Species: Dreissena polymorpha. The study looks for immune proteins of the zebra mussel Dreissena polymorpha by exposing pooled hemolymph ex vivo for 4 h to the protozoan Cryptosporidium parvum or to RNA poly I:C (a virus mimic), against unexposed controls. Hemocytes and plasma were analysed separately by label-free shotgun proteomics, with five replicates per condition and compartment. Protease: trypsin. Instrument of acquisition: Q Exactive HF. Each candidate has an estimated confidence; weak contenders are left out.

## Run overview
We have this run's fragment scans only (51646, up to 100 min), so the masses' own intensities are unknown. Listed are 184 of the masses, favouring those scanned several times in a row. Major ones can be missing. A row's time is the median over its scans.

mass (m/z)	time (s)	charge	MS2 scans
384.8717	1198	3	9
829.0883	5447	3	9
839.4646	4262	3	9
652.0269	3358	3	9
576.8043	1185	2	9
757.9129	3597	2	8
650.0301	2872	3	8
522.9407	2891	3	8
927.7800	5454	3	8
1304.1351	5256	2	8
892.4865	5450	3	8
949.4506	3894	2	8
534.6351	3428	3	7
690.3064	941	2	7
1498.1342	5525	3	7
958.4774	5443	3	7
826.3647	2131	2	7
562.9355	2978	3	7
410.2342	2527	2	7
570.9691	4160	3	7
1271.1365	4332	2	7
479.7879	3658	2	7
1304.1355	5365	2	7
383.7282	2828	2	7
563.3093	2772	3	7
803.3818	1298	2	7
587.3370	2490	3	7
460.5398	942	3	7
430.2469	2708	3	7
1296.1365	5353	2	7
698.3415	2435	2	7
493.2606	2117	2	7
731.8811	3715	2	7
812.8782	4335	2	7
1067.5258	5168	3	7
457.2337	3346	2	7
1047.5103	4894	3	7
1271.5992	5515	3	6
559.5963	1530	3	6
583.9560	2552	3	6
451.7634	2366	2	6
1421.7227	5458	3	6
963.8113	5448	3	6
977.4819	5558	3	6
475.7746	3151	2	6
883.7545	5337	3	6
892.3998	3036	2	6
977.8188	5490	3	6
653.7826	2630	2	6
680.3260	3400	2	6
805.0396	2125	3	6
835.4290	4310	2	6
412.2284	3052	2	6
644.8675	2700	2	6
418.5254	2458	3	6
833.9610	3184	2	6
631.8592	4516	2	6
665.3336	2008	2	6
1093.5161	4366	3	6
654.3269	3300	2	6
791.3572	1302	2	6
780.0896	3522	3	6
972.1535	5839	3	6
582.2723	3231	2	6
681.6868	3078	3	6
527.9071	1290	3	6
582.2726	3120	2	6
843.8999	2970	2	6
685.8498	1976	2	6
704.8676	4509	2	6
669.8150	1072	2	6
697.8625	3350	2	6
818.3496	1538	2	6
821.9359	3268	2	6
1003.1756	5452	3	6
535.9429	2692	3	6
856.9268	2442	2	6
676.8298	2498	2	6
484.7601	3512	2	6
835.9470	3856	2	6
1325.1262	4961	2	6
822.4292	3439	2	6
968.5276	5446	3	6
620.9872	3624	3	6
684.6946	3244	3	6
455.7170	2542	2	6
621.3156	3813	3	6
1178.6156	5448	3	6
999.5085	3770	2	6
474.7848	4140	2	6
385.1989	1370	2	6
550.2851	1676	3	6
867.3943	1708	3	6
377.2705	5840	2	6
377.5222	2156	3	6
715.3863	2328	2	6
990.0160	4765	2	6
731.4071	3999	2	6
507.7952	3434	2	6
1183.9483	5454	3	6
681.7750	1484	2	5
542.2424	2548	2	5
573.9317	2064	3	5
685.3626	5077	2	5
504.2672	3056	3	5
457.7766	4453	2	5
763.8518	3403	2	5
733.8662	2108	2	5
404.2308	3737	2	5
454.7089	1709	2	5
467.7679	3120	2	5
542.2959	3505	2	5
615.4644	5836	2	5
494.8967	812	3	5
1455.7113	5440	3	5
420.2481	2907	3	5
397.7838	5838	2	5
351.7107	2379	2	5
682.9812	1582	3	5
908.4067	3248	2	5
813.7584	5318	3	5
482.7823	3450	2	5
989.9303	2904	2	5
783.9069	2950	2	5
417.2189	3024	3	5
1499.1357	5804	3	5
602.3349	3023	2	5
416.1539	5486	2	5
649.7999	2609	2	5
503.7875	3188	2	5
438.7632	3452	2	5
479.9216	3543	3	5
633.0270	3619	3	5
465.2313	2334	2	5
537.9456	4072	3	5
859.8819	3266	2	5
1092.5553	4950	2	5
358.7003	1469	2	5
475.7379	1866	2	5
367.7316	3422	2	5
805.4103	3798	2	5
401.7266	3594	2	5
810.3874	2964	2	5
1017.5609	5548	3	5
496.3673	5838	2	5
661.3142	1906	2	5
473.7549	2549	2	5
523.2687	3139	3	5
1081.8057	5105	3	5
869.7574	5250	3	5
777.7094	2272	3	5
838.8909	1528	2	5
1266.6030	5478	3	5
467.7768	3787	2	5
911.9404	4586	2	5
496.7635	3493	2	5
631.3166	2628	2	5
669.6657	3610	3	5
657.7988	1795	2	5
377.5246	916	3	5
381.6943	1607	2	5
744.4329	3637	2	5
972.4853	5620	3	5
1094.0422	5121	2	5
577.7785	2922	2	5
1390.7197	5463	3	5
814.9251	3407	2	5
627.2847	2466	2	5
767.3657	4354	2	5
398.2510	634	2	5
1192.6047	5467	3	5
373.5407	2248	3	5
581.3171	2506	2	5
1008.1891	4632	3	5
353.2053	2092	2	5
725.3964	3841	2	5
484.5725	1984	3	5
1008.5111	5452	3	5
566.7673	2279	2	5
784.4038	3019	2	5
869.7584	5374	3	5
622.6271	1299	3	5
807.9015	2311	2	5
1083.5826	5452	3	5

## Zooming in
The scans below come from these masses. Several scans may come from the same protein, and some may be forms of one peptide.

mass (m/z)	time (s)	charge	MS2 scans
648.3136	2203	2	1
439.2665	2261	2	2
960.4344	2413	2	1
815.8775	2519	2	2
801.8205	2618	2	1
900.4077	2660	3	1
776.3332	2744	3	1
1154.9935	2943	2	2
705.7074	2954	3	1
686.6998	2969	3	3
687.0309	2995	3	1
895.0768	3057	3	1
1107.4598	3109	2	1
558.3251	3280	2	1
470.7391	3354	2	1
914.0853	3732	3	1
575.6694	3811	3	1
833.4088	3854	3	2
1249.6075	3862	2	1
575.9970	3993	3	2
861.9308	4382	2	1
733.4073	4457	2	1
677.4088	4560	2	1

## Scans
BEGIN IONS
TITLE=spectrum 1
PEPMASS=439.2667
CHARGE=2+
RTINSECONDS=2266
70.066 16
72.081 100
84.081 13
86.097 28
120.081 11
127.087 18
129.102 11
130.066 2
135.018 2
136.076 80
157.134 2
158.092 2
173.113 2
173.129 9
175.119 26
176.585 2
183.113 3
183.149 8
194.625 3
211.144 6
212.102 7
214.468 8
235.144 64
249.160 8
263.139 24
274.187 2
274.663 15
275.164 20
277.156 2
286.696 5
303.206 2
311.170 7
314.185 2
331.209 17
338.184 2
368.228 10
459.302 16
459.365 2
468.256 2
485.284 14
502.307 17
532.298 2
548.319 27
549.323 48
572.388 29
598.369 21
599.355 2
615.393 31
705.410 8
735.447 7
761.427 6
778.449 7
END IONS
Sequence: unidentified

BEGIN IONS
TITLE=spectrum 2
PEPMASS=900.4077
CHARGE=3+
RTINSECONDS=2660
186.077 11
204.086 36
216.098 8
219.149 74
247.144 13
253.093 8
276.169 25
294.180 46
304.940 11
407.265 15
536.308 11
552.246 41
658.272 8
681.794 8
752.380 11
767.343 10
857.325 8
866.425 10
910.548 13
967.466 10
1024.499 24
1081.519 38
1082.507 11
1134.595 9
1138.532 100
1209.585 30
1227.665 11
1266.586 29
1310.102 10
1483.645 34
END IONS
Sequence: VFKEM(ox)EAHDLGC(cam)GAGGGTNSEEIFK
Match probability: 0.99
Protein: NTR domain-containing protein (DPMN_128611, A0A9D4JWL6)
Annotation: {"294.180": "y2", "407.265": "y3", "536.308": "y4", "752.380": "y6", "866.425": "y7", "967.466": "y8", "1024.499": "y9", "1081.519": "y10", "1138.532": "y11", "1209.585": "y12", "1266.586": "y13", "1483.645": "y15", "247.144": "b2", "552.246": "b9++", "276.169": "y2-H2O", "219.149": "a2", "216.098": "internal TN", "253.093": "internal HD"}

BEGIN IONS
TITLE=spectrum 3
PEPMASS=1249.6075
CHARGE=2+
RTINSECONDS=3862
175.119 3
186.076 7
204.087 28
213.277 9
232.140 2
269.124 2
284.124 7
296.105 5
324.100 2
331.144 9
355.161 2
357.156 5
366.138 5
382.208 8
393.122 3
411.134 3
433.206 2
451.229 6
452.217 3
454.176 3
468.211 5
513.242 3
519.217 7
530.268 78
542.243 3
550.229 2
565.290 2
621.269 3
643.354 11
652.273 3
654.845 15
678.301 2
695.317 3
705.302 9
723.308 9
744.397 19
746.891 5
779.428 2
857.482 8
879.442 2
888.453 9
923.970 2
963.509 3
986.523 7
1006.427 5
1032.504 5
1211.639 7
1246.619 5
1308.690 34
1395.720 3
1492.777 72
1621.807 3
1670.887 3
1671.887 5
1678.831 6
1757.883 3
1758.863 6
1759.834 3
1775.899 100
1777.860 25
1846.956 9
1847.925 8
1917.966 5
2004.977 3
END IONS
Sequence: GLC(cam)YSAAPGEPSPPQEITLPSNGR
Match probability: 0.99
Protein: NTR domain-containing protein (DPMN_128611, A0A9D4JWL6)
Annotation: {"175.119": "y1", "232.140": "y2", "530.268": "y5", "643.354": "y6", "744.397": "y7", "857.482": "y8", "986.523": "y9", "1211.639": "y11", "1308.690": "y12", "654.845": "y12++", "1395.720": "y13", "1492.777": "y14", "746.891": "y14++", "1621.807": "y15", "1678.831": "y16", "1775.899": "y17", "888.453": "y17++", "1846.956": "y18", "923.970": "y18++", "1917.966": "y19", "2004.977": "y20", "331.144": "b3", "652.273": "b6", "723.308": "b7", "1006.427": "b10", "513.242": "y5-NH3", "1757.883": "y17-H2O", "1758.863": "y17-NH3", "879.442": "y17-H2O++", "705.302": "b7-H2O", "695.317": "a7", "284.124": "internal PGE", "296.105": "internal C(cam)Y-CO", "324.100": "internal C(cam)Y", "355.161": "internal PQE", "393.122": "internal C(cam)YS-H2O", "411.134": "internal C(cam)YS", "452.217": "internal PPQE", "468.211": "internal PGEPS"}

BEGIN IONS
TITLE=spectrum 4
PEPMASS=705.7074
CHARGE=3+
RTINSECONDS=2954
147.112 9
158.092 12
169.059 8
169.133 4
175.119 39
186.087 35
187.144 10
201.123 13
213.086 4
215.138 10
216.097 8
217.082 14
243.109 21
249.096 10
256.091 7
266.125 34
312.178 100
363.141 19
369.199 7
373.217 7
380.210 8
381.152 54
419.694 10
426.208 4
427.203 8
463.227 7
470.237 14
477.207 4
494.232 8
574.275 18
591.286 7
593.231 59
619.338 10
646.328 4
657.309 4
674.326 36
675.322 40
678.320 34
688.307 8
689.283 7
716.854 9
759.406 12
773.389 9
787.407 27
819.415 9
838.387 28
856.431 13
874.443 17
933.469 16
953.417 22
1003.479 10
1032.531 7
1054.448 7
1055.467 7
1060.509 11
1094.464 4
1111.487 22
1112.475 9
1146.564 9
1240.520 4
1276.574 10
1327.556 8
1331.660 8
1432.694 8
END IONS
Sequence: NAGLTILTNANVNAEH(cam)IHR
Match probability: 0.45
Also possible: NAGLTILTNANVNAEHIH(cam)R 0.30; another sequence or form 0.25
The peaks do not settle the modification site.
Protein: NTR domain-containing protein (DPMN_128611, A0A9D4JWL6), if the peptide is right
Annotation (first sequence): {"175.119": "y1", "312.178": "y2", "619.338": "y4", "819.415": "y6", "933.469": "y7", "1032.531": "y8", "1146.564": "y9", "1331.660": "y11", "1432.694": "y12", "716.854": "y12++", "773.389": "y13++", "186.087": "b2", "243.109": "b3", "169.059": "b2-NH3", "158.092": "a2", "574.275": "internal EH(cam)IH"}

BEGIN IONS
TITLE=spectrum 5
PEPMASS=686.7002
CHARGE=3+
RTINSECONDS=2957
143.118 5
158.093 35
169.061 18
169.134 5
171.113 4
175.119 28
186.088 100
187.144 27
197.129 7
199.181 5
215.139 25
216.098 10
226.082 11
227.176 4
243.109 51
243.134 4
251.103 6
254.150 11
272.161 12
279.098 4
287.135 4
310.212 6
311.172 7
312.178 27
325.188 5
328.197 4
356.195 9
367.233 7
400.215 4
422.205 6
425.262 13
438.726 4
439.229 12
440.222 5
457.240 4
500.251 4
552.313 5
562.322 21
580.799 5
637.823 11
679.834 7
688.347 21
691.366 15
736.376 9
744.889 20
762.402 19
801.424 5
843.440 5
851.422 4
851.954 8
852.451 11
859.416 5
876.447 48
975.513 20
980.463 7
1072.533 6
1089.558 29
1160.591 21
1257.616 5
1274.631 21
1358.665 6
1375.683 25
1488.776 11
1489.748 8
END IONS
Sequence: NAGLTILTNANVNAEHIHR
Match probability: 0.99
Protein: NTR domain-containing protein (DPMN_128611, A0A9D4JWL6)
Annotation: {"175.119": "y1", "312.178": "y2", "425.262": "y3", "562.322": "y4", "691.366": "y5", "762.402": "y6", "876.447": "y7", "438.726": "y7++", "975.513": "y8", "1089.558": "y9", "1160.591": "y10", "580.799": "y10++", "1274.631": "y11", "637.823": "y11++", "1375.683": "y12", "688.347": "y12++", "1488.776": "y13", "744.889": "y13++", "801.424": "y14++", "851.954": "y15++", "186.088": "b2", "243.109": "b3", "356.195": "b4", "457.240": "b5", "859.416": "y7-NH3", "1072.533": "y9-NH3", "1257.616": "y11-NH3", "1358.665": "y12-NH3", "679.834": "y12-NH3++", "736.376": "y13-NH3++", "843.440": "y15-NH3++", "169.061": "b2-NH3", "226.082": "b3-NH3", "439.229": "b5-H2O", "552.313": "b6-H2O", "158.093": "a2", "328.197": "a4", "143.118": "internal GL-CO", "171.113": "internal GL", "187.144": "internal LT-CO", "197.129": "internal LT-H2O", "199.181": "internal IL-CO", "215.139": "internal LT", "216.098": "internal TN", "227.176": "internal IL", "254.150": "internal GLT-H2O", "272.161": "internal GLT", "287.135": "internal TNA", "852.451": "y15++ isotope"}

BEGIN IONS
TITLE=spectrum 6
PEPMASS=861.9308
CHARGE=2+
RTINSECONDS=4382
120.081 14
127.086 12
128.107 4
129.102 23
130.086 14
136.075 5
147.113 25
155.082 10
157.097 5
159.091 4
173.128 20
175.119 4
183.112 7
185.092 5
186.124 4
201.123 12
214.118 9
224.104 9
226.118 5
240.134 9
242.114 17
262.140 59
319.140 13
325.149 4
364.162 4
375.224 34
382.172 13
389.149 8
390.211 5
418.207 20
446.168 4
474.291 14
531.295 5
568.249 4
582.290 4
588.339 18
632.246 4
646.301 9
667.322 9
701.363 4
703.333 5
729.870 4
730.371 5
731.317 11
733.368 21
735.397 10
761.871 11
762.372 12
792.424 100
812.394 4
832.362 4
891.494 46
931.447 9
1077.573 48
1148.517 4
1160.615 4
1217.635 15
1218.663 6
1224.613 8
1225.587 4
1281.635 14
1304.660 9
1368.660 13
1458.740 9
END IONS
Sequence: VTGPSGM(ox)WVGFNVIDK
Match probability: 0.99
Protein: NTR domain-containing protein (DPMN_128611, A0A9D4JWL6)
Annotation: {"147.113": "y1", "262.140": "y2", "375.224": "y3", "474.291": "y4", "588.339": "y5", "735.397": "y6", "792.424": "y7", "891.494": "y8", "1077.573": "y9", "1224.613": "y10", "1281.635": "y11", "1368.660": "y12", "733.368": "y13++", "761.871": "y14++", "812.394": "y15++", "201.123": "b2", "832.362": "b8", "129.102": "y1-H2O", "130.086": "y1-NH3", "1160.615": "y10-CH4SO", "1217.635": "y11-CH4SO", "1304.660": "y12-CH4SO", "701.363": "y13-CH4SO++", "1458.740": "y14-CH4SO", "729.870": "y14-CH4SO++", "183.112": "b2-H2O", "240.134": "b3-H2O", "582.290": "b7-CH4SO", "173.128": "a2", "127.086": "internal GP-CO", "155.082": "internal GP", "157.097": "internal VG", "185.092": "internal PS", "186.124": "internal NV-CO", "214.118": "internal NV", "224.104": "internal GPS-H2O", "242.114": "internal GPS", "319.140": "internal GFN", "389.149": "internal PSGM(ox)", "418.207": "internal VGFN", "120.081": "F immonium", "159.091": "W immonium", "730.371": "y14-CH4SO++ isotope", "762.372": "y14++ isotope"}

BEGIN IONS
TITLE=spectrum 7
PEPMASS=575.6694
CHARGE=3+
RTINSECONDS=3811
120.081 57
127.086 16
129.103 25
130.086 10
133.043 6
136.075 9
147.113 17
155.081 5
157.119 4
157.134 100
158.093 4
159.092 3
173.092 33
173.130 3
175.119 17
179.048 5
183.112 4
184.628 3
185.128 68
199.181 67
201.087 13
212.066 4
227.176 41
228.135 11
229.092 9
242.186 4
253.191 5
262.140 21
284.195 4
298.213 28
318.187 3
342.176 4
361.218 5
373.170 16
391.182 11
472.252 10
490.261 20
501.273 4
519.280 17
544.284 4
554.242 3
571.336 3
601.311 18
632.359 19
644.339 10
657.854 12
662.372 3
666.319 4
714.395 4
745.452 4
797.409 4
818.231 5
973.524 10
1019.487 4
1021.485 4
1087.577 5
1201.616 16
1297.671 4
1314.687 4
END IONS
Sequence: ALLLLNNNNILKEDK
Match probability: 0.99
Protein: NTR domain-containing protein (DPMN_128611, A0A9D4JWL6)
Annotation: {"147.113": "y1", "262.140": "y2", "391.182": "y3", "519.280": "y4", "632.359": "y5", "745.452": "y6", "973.524": "y8", "1087.577": "y9", "544.284": "y9++", "1201.616": "y10", "601.311": "y10++", "1314.687": "y11", "657.854": "y11++", "714.395": "y12++", "185.128": "b2", "298.213": "b3", "129.103": "y1-H2O", "130.086": "y1-NH3", "373.170": "y3-H2O", "501.273": "y4-H2O", "1297.671": "y11-NH3", "157.134": "a2", "199.181": "internal LL-CO", "227.176": "internal LL", "228.135": "internal LN", "229.092": "internal NN", "242.186": "internal LK", "342.176": "internal LNN"}

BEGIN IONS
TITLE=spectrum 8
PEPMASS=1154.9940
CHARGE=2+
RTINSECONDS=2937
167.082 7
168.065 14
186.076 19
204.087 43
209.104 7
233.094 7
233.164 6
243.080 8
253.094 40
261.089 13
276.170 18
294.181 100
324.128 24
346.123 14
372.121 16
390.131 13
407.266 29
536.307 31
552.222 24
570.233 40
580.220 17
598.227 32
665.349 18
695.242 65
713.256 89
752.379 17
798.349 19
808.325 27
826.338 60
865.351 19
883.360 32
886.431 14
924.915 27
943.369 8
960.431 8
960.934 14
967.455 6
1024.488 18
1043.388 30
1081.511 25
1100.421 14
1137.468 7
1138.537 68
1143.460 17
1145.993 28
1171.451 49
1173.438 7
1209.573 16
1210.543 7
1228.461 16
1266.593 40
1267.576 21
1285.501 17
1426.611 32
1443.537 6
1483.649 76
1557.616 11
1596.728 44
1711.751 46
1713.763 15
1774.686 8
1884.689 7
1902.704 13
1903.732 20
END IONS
Against scan 2, this peptide measures about 390.23 Da lighter. The peaks in common include that scan's y6, y8, y9, y10, y11, y12, y13 and y15.
Sequence: EMEAHDLGC(cam)GAGGGTNSEEIFK
Match probability: 0.99
Protein: NTR domain-containing protein (DPMN_128611, A0A9D4JWL6)
Annotation: {"294.181": "y2", "407.266": "y3", "536.307": "y4", "665.349": "y5", "752.379": "y6", "967.455": "y8", "1024.488": "y9", "1081.511": "y10", "1138.537": "y11", "1209.573": "y12", "1266.593": "y13", "1426.611": "y14", "1483.649": "y15", "1596.728": "y16", "1711.751": "y17", "924.915": "y18++", "960.431": "y19++", "261.089": "b2", "390.131": "b3", "598.227": "b5", "713.256": "b6", "826.338": "b7", "883.360": "b8", "1043.388": "b9", "1100.421": "b10", "1171.451": "b11", "1228.461": "b12", "1285.501": "b13", "1443.537": "b15", "1557.616": "b16", "1902.704": "b19", "276.170": "y2-H2O", "243.080": "b2-H2O", "372.121": "b3-H2O", "580.220": "b5-H2O", "695.242": "b6-H2O", "808.325": "b7-H2O", "865.351": "b8-H2O", "1884.689": "b19-H2O", "233.094": "a2", "570.233": "a5", "798.349": "a7", "1143.460": "a11", "1145.993": "p-H2O++", "209.104": "internal AH", "253.094": "internal HD", "324.128": "internal AHD", "346.123": "internal SEE", "960.934": "y19++ isotope"}

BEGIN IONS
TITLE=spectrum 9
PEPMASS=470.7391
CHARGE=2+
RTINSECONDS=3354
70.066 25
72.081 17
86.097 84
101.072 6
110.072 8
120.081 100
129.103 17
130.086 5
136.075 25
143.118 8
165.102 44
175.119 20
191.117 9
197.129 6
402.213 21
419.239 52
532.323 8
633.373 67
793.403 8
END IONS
Sequence: FC(cam)TIPFR
Match probability: 0.99
Protein: EGF-like domain-containing protein (DPMN_134256, A0A9D4FZF5)
Annotation: {"175.119": "y1", "419.239": "y3", "532.323": "y4", "633.373": "y5", "793.403": "y6", "402.213": "y3-NH3", "70.066": "P immonium", "86.097": "L/I immonium", "120.081": "F immonium"}

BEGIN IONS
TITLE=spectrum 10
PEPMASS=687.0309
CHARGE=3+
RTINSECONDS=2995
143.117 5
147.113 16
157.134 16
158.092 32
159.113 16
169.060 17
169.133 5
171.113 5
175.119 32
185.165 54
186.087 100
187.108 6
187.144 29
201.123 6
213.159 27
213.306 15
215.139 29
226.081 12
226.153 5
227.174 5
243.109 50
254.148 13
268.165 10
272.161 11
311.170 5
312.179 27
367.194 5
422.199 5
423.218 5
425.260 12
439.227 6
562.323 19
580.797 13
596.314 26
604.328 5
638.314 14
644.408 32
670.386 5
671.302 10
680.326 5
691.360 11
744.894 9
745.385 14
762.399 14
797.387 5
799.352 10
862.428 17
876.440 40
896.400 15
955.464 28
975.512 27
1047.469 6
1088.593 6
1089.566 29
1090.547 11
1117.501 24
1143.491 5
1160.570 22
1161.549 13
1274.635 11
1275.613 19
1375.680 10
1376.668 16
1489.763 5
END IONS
Relative to scan 5, this peptide measures about 0.99 Da heavier. Shared peaks include scan 5's y4, y5, y6, y7, y8, y9, y10 and y10++. Moved by the same mass, divided by the ion's charge: that scan's y11 to 1275.613, y11++ to 638.314, y12 to 1376.668, y13 to 1489.763, y13++ to 745.385.
Sequence: NAGLTILTN(deam)ANVNAEHIHR
Match probability: 0.85
Also possible: NAGLTILTNAN(deam)VNAEHIHR 0.10
The peaks do not settle the modification site.
Protein: NTR domain-containing protein (DPMN_128611, A0A9D4JWL6)
Annotation (first sequence): {"175.119": "y1", "312.179": "y2", "425.260": "y3", "562.323": "y4", "691.360": "y5", "762.399": "y6", "876.440": "y7", "975.512": "y8", "1089.566": "y9", "1160.570": "y10", "580.797": "y10++", "1275.613": "y11", "638.314": "y11++", "1376.668": "y12", "1489.763": "y13", "745.385": "y13++", "186.087": "b2", "243.109": "b3", "680.326": "y12-NH3++", "169.060": "b2-NH3", "226.081": "b3-NH3", "439.227": "b5-H2O", "158.092": "a2", "143.117": "internal GL-CO", "171.113": "internal GL", "187.144": "internal LT-CO", "215.139": "internal LT", "227.174": "internal IL", "254.148": "internal GLT-H2O", "272.161": "internal GLT"}

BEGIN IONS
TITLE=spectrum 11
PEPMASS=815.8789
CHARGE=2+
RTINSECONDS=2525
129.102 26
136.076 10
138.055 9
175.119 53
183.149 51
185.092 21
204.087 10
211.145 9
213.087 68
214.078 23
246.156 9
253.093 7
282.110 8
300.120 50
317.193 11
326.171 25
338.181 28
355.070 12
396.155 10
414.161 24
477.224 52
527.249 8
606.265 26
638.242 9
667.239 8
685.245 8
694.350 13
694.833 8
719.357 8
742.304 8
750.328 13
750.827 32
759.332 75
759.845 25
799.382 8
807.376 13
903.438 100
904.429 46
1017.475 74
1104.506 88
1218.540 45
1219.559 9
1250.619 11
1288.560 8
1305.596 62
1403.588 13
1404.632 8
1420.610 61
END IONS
Sequence: LPDSNSNSPLEC(cam)AAR
Match probability: 0.99
Protein: EGF-like domain-containing protein (DPMN_134256, A0A9D4FZF5)
Annotation: {"175.119": "y1", "246.156": "y2", "317.193": "y3", "477.224": "y4", "606.265": "y5", "719.357": "y6", "903.438": "y8", "1017.475": "y9", "1104.506": "y10", "1218.540": "y11", "1305.596": "y12", "1420.610": "y13", "759.332": "y14++", "211.145": "b2", "326.171": "b3", "527.249": "b5", "799.382": "y7-NH3", "1288.560": "y12-NH3", "1403.588": "y13-NH3", "750.328": "y14-H2O++", "750.827": "y14-NH3++", "183.149": "a2", "807.376": "p-NH3++", "185.092": "internal SP", "213.087": "internal PD", "282.110": "internal PDS-H2O", "300.120": "internal PDS", "414.161": "internal PDSN"}

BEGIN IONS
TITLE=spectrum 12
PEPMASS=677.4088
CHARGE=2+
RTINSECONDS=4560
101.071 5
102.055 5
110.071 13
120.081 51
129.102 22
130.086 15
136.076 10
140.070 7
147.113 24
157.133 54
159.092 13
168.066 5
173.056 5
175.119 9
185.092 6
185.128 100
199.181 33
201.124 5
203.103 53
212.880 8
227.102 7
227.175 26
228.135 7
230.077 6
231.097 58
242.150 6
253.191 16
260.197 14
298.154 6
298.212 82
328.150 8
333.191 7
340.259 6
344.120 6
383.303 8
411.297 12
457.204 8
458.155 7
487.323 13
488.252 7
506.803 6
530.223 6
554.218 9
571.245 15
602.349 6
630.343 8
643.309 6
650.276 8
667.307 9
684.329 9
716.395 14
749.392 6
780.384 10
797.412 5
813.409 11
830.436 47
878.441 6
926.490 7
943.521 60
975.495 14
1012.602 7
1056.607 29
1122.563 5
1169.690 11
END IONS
Relative to scan 7, this peptide measures about 371.18 Da lighter. Shared peaks include that scan's b2, b3 and y1. Moved by the same mass: that scan's y8 to 602.349 (y5 here), y9 to 716.395 (y6 here), y10 to 830.436 (y7 here), y11 to 943.521 (y8 here).
Sequence: ALLLLNNN(deam)NILK
Match probability: 0.95
Protein: NTR domain-containing protein (DPMN_128611, A0A9D4JWL6)
Annotation: {"147.113": "y1", "260.197": "y2", "487.323": "y4", "602.349": "y5", "716.395": "y6", "830.436": "y7", "943.521": "y8", "1056.607": "y9", "1169.690": "y10", "185.128": "b2", "298.212": "b3", "411.297": "b4", "129.102": "y1-H2O", "130.086": "y1-NH3", "813.409": "y7-NH3", "926.490": "y8-NH3", "157.133": "a2", "383.303": "a4", "199.181": "internal LL-CO", "227.175": "internal LL", "228.135": "internal LN", "230.077": "internal NN(deam)", "340.259": "internal LLL", "344.120": "internal NNN(deam)", "457.204": "internal LNNN(deam)"}

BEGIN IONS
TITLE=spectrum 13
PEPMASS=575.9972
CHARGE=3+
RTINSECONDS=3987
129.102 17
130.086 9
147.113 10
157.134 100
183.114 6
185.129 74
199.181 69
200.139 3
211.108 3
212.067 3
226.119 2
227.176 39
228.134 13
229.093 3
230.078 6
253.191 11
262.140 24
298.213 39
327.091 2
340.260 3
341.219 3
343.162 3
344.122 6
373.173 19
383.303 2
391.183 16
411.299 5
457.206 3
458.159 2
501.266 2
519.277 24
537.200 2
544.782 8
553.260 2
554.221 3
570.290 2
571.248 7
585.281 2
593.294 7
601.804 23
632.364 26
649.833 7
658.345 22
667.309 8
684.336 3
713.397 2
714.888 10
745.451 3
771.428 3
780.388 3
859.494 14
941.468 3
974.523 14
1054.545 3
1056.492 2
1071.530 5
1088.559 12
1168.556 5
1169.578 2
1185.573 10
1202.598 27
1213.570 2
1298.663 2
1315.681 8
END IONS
Relative to scan 7, this peptide measures about 0.98 Da heavier. The peaks in common include that scan's b2, b3, y1, y2, y3, y4, y5 and y6. Shifted by that mass, divided by the ion's charge: that scan's y8 to 974.523, y9 to 1088.559, y9++ to 544.782, y10 to 1202.598, y10++ to 601.804.
Sequence: ALLLLNNN(deam)NILKEDK
Match probability: 0.90
Protein: NTR domain-containing protein (DPMN_128611, A0A9D4JWL6)
Annotation: {"147.113": "y1", "262.140": "y2", "391.183": "y3", "519.277": "y4", "632.364": "y5", "745.451": "y6", "859.494": "y7", "974.523": "y8", "1088.559": "y9", "544.782": "y9++", "1202.598": "y10", "601.804": "y10++", "1315.681": "y11", "658.345": "y11++", "714.888": "y12++", "771.428": "y13++", "185.129": "b2", "298.213": "b3", "411.299": "b4", "129.102": "y1-H2O", "130.086": "y1-NH3", "373.173": "y3-H2O", "501.266": "y4-H2O", "1071.530": "y9-NH3", "1185.573": "y10-NH3", "593.294": "y10-NH3++", "1298.663": "y11-NH3", "649.833": "y11-NH3++", "157.134": "a2", "383.303": "a4", "199.181": "internal LL-CO", "200.139": "internal LN-CO", "227.176": "internal LL", "228.134": "internal LN", "229.093": "internal NN", "230.078": "internal NN(deam)", "340.260": "internal LLL", "341.219": "internal LLN", "343.162": "internal N(deam)NI", "344.122": "internal NNN(deam)", "457.206": "internal LNNN(deam)"}

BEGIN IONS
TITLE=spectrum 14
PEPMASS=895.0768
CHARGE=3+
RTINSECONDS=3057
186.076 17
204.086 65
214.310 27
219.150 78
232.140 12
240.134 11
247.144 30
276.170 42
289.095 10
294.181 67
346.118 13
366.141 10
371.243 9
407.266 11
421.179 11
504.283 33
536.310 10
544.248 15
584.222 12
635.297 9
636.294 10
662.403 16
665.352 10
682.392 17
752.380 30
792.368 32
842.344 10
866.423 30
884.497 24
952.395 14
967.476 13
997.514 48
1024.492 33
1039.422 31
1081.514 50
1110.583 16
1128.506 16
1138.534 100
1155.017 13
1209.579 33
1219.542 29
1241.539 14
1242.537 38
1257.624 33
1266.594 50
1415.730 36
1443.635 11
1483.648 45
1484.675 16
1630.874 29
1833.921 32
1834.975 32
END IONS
Compared with scan 2, this peptide measures about 15.99 Da lighter. Shared peaks include that scan's y7, y8, y9, y10, y11, y12, y13 and y15. Moved by the same mass, divided by the ion's charge: scan 2's b9++ to 544.248.
Sequence: VFKEMEAHDLGC(cam)GAGGGTNSEEIFK
Match probability: 0.99
Protein: NTR domain-containing protein (DPMN_128611, A0A9D4JWL6)
Annotation: {"294.181": "y2", "407.266": "y3", "536.310": "y4", "665.352": "y5", "752.380": "y6", "866.423": "y7", "967.476": "y8", "1024.492": "y9", "1081.514": "y10", "1138.534": "y11", "1209.579": "y12", "1266.594": "y13", "1483.648": "y15", "247.144": "b2", "504.283": "b4", "544.248": "b9++", "276.170": "y2-H2O", "219.150": "a2", "289.095": "internal C(cam)GA", "346.118": "internal GC(cam)GA"}

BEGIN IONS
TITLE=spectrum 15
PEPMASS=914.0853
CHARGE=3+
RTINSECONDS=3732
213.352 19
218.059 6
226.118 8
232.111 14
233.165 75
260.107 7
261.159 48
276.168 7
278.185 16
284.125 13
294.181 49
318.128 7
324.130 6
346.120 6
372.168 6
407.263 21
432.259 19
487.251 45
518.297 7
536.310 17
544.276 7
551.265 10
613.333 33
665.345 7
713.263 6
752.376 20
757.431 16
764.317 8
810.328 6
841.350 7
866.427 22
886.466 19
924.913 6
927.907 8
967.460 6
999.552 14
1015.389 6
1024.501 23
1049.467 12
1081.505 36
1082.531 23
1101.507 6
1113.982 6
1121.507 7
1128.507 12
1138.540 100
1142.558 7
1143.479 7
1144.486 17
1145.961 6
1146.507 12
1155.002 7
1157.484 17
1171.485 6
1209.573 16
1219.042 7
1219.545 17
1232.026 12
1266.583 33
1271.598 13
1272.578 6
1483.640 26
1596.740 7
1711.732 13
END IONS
Sequence: (cam)-VFKEMEAHDLGC(cam)GAGGGTNSEEIFK
Match probability: 0.40
Also possible: VFK(cam)EMEAHDLGC(cam)GAGGGTNSEEIFK 0.30; another sequence or form 0.30
The peaks do not settle the modification site.
Protein: NTR domain-containing protein (DPMN_128611, A0A9D4JWL6), if the peptide is right
Annotation (first sequence): {"294.181": "y2", "407.263": "y3", "536.310": "y4", "665.345": "y5", "752.376": "y6", "866.427": "y7", "967.460": "y8", "1024.501": "y9", "1081.505": "y10", "1138.540": "y11", "1209.573": "y12", "1266.583": "y13", "1483.640": "y15", "1596.740": "y16", "1711.732": "y17", "924.913": "y18++", "1155.002": "y22++", "1219.042": "y23++", "432.259": "b3", "518.297": "y4-H2O", "1121.507": "y11-NH3", "544.276": "b4-NH3", "276.168": "a2", "218.059": "internal GC(cam)", "233.165": "internal IF-CO", "261.159": "internal IF", "324.130": "internal AHD", "346.120": "internal GC(cam)GA", "1219.545": "y23++ isotope"}

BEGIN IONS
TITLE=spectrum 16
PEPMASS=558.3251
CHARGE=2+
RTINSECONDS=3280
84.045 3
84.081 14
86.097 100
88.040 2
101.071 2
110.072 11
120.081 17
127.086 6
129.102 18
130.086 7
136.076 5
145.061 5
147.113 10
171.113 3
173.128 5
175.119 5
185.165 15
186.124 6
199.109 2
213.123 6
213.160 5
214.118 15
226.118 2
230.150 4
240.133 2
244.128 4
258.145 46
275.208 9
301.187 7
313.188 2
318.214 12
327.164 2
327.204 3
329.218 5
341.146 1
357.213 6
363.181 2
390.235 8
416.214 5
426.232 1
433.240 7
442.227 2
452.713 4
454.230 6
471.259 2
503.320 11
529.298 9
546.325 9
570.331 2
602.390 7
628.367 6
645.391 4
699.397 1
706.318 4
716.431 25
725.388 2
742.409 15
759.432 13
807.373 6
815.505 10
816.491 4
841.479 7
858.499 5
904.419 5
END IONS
Sequence: LVGNSVLDK(carb)K
Match probability: 0.55
Also possible: GSVQQLLDKK 0.25; LVGSNVLDK(carb)K 0.05
Protein: SRCR domain-containing protein (DPMN_058228, A0A9D4HDB8), if the peptide is right
Annotation (first sequence): {"147.113": "y1", "318.214": "y2", "433.240": "y3", "546.325": "y4", "645.391": "y5", "213.160": "b2", "471.259": "b5", "570.331": "b6", "129.102": "y1-H2O", "130.086": "y1-NH3", "301.187": "y2-NH3", "416.214": "y3-NH3", "529.298": "y4-NH3", "628.367": "y5-NH3", "454.230": "b5-NH3", "185.165": "a2", "84.081": "K-NH3 immonium", "86.097": "L/I immonium", "88.040": "D immonium"}

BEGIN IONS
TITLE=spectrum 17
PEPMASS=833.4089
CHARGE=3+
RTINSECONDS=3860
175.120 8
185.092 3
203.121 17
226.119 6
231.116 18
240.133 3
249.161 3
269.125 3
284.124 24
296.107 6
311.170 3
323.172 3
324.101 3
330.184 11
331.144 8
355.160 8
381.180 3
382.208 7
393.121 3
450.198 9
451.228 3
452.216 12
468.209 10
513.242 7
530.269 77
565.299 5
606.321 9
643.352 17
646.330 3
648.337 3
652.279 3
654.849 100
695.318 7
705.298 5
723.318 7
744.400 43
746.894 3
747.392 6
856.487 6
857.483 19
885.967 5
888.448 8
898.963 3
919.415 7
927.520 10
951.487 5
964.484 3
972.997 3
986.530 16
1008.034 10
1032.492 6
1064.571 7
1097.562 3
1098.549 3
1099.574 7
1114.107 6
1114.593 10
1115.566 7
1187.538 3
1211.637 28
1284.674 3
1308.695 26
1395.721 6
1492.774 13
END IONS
The same neutral mass as scan 3, at another charge and at about the same time. The peaks in common include that scan's y9, y11, y12, y12++, y13, y14, y14++ and y17++.
Sequence: GLC(cam)YSAAPGEPSPPQEITLPSNGR
Match probability: 0.90
Protein: NTR domain-containing protein (DPMN_128611, A0A9D4JWL6)
Annotation: {"175.120": "y1", "530.269": "y5", "643.352": "y6", "744.400": "y7", "857.483": "y8", "986.530": "y9", "1114.593": "y10", "1211.637": "y11", "606.321": "y11++", "1308.695": "y12", "654.849": "y12++", "1395.721": "y13", "1492.774": "y14", "746.894": "y14++", "888.448": "y17++", "331.144": "b3", "652.279": "b6", "723.318": "b7", "513.242": "y5-NH3", "1097.562": "y10-NH3", "646.330": "y12-NH3++", "705.298": "b7-H2O", "695.318": "a7", "185.092": "internal PS", "226.119": "internal PQ", "240.133": "internal AAP", "284.124": "internal PGE", "296.107": "internal C(cam)Y-CO", "323.172": "internal PPQ", "324.101": "internal C(cam)Y", "355.160": "internal PQE", "381.180": "internal PGEP", "452.216": "internal PPQE", "468.209": "internal PGEPS", "565.299": "internal PPQEI", "747.392": "y14++ isotope"}

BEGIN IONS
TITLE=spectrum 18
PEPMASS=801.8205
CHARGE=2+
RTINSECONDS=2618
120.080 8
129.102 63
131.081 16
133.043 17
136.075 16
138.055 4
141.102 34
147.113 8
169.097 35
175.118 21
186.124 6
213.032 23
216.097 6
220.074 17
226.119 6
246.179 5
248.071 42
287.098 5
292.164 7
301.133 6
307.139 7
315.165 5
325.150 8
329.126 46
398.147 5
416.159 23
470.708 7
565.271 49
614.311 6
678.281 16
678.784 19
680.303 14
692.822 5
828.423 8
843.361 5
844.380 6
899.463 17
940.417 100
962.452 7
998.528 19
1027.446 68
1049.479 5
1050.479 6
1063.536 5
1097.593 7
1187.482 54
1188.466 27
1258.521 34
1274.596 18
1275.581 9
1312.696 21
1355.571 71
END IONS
Sequence: SC(cam)PAC(cam)SPYDFNER
Match probability: 0.99
Protein: a variant or close relative of C1q domain-containing protein (DPMN_143374, A0A9D4GCS5)
Annotation: {"175.118": "y1", "565.271": "y4", "680.303": "y5", "843.361": "y6", "940.417": "y7", "470.708": "y7++", "1027.446": "y8", "1187.482": "y9", "1258.521": "y10", "1355.571": "y11", "678.281": "y11++", "248.071": "b2", "416.159": "b4", "398.147": "b4-H2O", "220.074": "a2", "141.102": "internal PA-CO", "169.097": "internal PA", "329.126": "internal C(cam)PA", "120.080": "F immonium", "133.043": "C(cam) immonium", "136.075": "Y immonium", "678.784": "y11++ isotope"}

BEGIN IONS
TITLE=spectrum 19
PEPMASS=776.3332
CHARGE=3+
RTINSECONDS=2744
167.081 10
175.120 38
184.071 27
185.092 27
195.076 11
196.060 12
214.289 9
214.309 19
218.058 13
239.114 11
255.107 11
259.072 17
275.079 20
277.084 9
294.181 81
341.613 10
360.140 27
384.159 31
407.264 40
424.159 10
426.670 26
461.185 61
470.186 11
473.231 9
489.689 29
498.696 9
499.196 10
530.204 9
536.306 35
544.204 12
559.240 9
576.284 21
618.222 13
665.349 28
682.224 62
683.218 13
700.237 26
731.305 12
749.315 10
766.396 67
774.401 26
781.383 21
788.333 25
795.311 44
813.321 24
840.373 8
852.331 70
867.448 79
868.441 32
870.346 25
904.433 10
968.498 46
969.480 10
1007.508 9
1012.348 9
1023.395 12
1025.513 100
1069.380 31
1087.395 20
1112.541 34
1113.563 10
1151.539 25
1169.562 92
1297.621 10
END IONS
Sequence: EM(ox)EAHDLGC(cam)GAGGGTNSEEIFK via the M+2 peak
Match probability: 0.90
Protein: NTR domain-containing protein (DPMN_128611, A0A9D4JWL6)
Annotation: {"294.181": "y2", "407.264": "y3", "536.306": "y4", "665.349": "y5", "277.084": "b2", "259.072": "b2-H2O"}

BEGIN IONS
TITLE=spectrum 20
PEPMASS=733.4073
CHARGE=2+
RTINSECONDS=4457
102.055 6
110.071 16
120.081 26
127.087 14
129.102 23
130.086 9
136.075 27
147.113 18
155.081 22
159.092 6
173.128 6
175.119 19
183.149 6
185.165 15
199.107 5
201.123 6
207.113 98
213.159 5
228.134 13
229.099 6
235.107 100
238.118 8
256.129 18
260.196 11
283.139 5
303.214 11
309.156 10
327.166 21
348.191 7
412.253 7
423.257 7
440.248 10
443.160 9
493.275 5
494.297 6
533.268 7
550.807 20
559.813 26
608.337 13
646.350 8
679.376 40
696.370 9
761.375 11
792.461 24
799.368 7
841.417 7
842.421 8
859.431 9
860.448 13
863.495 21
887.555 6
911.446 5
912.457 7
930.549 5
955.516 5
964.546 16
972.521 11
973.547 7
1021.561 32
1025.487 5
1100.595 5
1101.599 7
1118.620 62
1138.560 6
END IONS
Sequence: SFLPGTAIANAYIK
Match probability: 0.99
Protein: NTR domain-containing protein (DPMN_128611, A0A9D4JWL6)
Annotation: {"147.113": "y1", "260.196": "y2", "423.257": "y3", "494.297": "y4", "608.337": "y5", "679.376": "y6", "792.461": "y7", "863.495": "y8", "964.546": "y9", "1021.561": "y10", "1118.620": "y11", "559.813": "y11++", "235.107": "b2", "348.191": "b3", "972.521": "b10", "129.102": "y1-H2O", "130.086": "y1-NH3", "1101.599": "y11-NH3", "550.807": "y11-H2O++", "207.113": "a2", "127.087": "internal PG-CO", "155.081": "internal PG", "238.118": "internal PGT-H2O", "256.129": "internal PGT", "327.166": "internal PGTA", "440.248": "internal PGTAI", "120.081": "F immonium", "136.075": "Y immonium"}

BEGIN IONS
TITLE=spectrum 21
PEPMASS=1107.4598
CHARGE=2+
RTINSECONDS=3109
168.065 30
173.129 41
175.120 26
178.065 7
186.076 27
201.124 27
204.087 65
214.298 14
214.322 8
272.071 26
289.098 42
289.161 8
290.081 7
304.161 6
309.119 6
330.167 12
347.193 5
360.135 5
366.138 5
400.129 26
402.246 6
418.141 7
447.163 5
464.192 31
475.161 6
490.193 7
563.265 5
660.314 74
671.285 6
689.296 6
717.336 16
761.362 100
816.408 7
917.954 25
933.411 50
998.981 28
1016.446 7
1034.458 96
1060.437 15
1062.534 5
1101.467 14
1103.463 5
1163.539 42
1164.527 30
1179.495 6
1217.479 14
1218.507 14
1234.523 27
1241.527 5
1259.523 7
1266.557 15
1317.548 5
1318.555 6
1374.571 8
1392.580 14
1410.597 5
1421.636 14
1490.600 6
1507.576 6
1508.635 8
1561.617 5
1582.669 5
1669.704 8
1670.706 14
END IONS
Sequence: no peptide assigned
Part of the spectrum fits: VC(cam)TLASGC(cam)VSTC(cam)QEC(cam)VIGGR [z=2] - y1 175.120, y3 289.161, y4 402.246, y11 1266.557, y14 1582.669, y15 1669.704

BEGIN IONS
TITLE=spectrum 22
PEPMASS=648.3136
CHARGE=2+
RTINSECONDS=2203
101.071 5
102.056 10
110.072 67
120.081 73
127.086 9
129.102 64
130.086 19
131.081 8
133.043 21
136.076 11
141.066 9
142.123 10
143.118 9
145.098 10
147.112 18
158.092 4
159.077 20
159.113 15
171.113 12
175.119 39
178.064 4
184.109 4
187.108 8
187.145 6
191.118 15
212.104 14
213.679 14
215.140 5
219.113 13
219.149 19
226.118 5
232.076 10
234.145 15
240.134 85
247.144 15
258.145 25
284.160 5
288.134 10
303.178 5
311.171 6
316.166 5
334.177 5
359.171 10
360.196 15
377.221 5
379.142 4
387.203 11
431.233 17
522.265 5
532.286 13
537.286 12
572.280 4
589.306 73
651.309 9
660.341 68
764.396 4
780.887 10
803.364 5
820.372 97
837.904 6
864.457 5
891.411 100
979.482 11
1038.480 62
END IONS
Sequence: ASVFAC(cam)AGTAGQR
Match probability: 0.99
Protein: Aldehyde dehydrogenase domain-containing protein (DPMN_106392, A0A9D4K4W7)
Annotation: {"175.119": "y1", "303.178": "y2", "360.196": "y3", "431.233": "y4", "532.286": "y5", "589.306": "y6", "660.341": "y7", "820.372": "y8", "891.411": "y9", "1038.480": "y10", "159.077": "b2", "258.145": "b3", "158.092": "y1-NH3", "572.280": "y6-NH3", "141.066": "b2-H2O", "240.134": "b3-H2O", "387.203": "b4-H2O", "131.081": "a2", "159.113": "internal SV-CO", "187.108": "internal SV", "191.118": "internal FA-CO", "219.113": "internal FA", "219.149": "internal VF-CO", "232.076": "internal AC(cam)", "247.144": "internal VF", "316.166": "internal SVF-H2O", "334.177": "internal SVF", "379.142": "internal FAC(cam)", "101.071": "Q immonium", "120.081": "F immonium", "133.043": "C(cam) immonium"}

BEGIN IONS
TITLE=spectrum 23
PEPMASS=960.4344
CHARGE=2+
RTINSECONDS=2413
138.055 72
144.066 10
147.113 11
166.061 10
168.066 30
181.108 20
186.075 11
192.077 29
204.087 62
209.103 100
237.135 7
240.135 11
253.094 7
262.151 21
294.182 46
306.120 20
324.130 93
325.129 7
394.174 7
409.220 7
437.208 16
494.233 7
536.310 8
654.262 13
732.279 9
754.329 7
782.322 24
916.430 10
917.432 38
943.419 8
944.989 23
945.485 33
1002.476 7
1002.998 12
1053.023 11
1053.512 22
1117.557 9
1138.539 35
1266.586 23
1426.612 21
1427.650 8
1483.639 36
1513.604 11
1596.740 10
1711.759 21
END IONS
Relative to scan 8, this peptide measures about 389.12 Da lighter. Shared peaks include that scan's y2, y4, y11, y13, y14, y15, y16 and y17. Shifted by that mass: scan 8's b5 to 209.103 (b2 here), b6 to 324.130 (b3 here), b7 to 437.208 (b4 here), b8 to 494.233 (b5 here), b9 to 654.262 (b6 here).
Sequence: AHDLGC(cam)GAGGGTNSEEIFK
Match probability: 0.99
Protein: NTR domain-containing protein (DPMN_128611, A0A9D4JWL6)
Annotation: {"147.113": "y1", "294.182": "y2", "536.310": "y4", "1138.539": "y11", "1266.586": "y13", "1426.612": "y14", "1483.639": "y15", "1596.740": "y16", "1711.759": "y17", "209.103": "b2", "324.130": "b3", "437.208": "b4", "494.233": "b5", "654.262": "b6", "782.322": "b8", "1513.604": "b16", "306.120": "b3-H2O", "181.108": "a2", "409.220": "a4", "754.329": "a8", "253.094": "internal HD"}

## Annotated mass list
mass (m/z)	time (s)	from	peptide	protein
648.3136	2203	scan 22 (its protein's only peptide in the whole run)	ASVFAC(cam)AGTAGQR	Aldehyde dehydrogenase domain-containing protein (A0A9D4K4W7) (rests on one peptide)
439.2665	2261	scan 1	unassigned	-
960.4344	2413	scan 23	AHDLGC(cam)GAGGGTNSEEIFK	NTR domain-containing protein (A0A9D4JWL6)
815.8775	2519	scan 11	LPDSNSNSPLEC(cam)AAR	EGF-like domain-containing protein (A0A9D4FZF5)
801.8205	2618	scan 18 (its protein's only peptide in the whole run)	SC(cam)PAC(cam)SPYDFNER	a variant or close relative of C1q domain-containing protein (A0A9D4GCS5) (rests on one peptide)
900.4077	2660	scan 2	VFKEM(ox)EAHDLGC(cam)GAGGGTNSEEIFK	NTR domain-containing protein (A0A9D4JWL6)
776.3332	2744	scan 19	EM(ox)EAHDLGC(cam)GAGGGTNSEEIFK via the M+2 peak	NTR domain-containing protein (A0A9D4JWL6)
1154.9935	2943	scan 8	EMEAHDLGC(cam)GAGGGTNSEEIFK	NTR domain-containing protein (A0A9D4JWL6)
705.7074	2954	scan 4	NAGLTILTNANVNAEH(cam)IHR (only a guess)	NTR domain-containing protein (A0A9D4JWL6), if the peptide is right
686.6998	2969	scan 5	NAGLTILTNANVNAEHIHR	NTR domain-containing protein (A0A9D4JWL6)
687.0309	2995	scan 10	NAGLTILTN(deam)ANVNAEHIHR (site uncertain)	NTR domain-containing protein (A0A9D4JWL6)
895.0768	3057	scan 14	VFKEMEAHDLGC(cam)GAGGGTNSEEIFK	NTR domain-containing protein (A0A9D4JWL6)
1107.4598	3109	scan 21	unassigned	-
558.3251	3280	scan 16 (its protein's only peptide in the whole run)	LVGNSVLDK(carb)K (uncertain)	SRCR domain-containing protein (A0A9D4HDB8), if the peptide is right (rests on one peptide)
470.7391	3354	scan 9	FC(cam)TIPFR	EGF-like domain-containing protein (A0A9D4FZF5)
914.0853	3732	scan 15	(cam)-VFKEMEAHDLGC(cam)GAGGGTNSEEIFK (only a guess)	NTR domain-containing protein (A0A9D4JWL6), if the peptide is right
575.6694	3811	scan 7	ALLLLNNNNILKEDK	NTR domain-containing protein (A0A9D4JWL6)
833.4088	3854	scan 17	GLC(cam)YSAAPGEPSPPQEITLPSNGR	NTR domain-containing protein (A0A9D4JWL6)
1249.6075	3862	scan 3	GLC(cam)YSAAPGEPSPPQEITLPSNGR	NTR domain-containing protein (A0A9D4JWL6)
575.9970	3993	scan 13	ALLLLNNN(deam)NILKEDK	NTR domain-containing protein (A0A9D4JWL6)
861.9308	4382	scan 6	VTGPSGM(ox)WVGFNVIDK	NTR domain-containing protein (A0A9D4JWL6)
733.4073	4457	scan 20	SFLPGTAIANAYIK	NTR domain-containing protein (A0A9D4JWL6)
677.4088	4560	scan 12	ALLLLNNN(deam)NILK	NTR domain-containing protein (A0A9D4JWL6)

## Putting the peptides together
- Scans 2, 3, 5, 6, 7, 8, 10, 12, 13, 14, 17, 19, 20 and 23: 9 peptides of NTR domain-containing protein (DPMN_128611, A0A9D4JWL6). These scans cover residues 43-117, 351-374 and 469-482 of its 1228 residues. Scans 4 and 15 may belong here too.
- Scans 9 and 11: 2 peptides of EGF-like domain-containing protein (DPMN_134256, A0A9D4FZF5). These scans cover residues 54-60 and 77-91 of its 148 residues.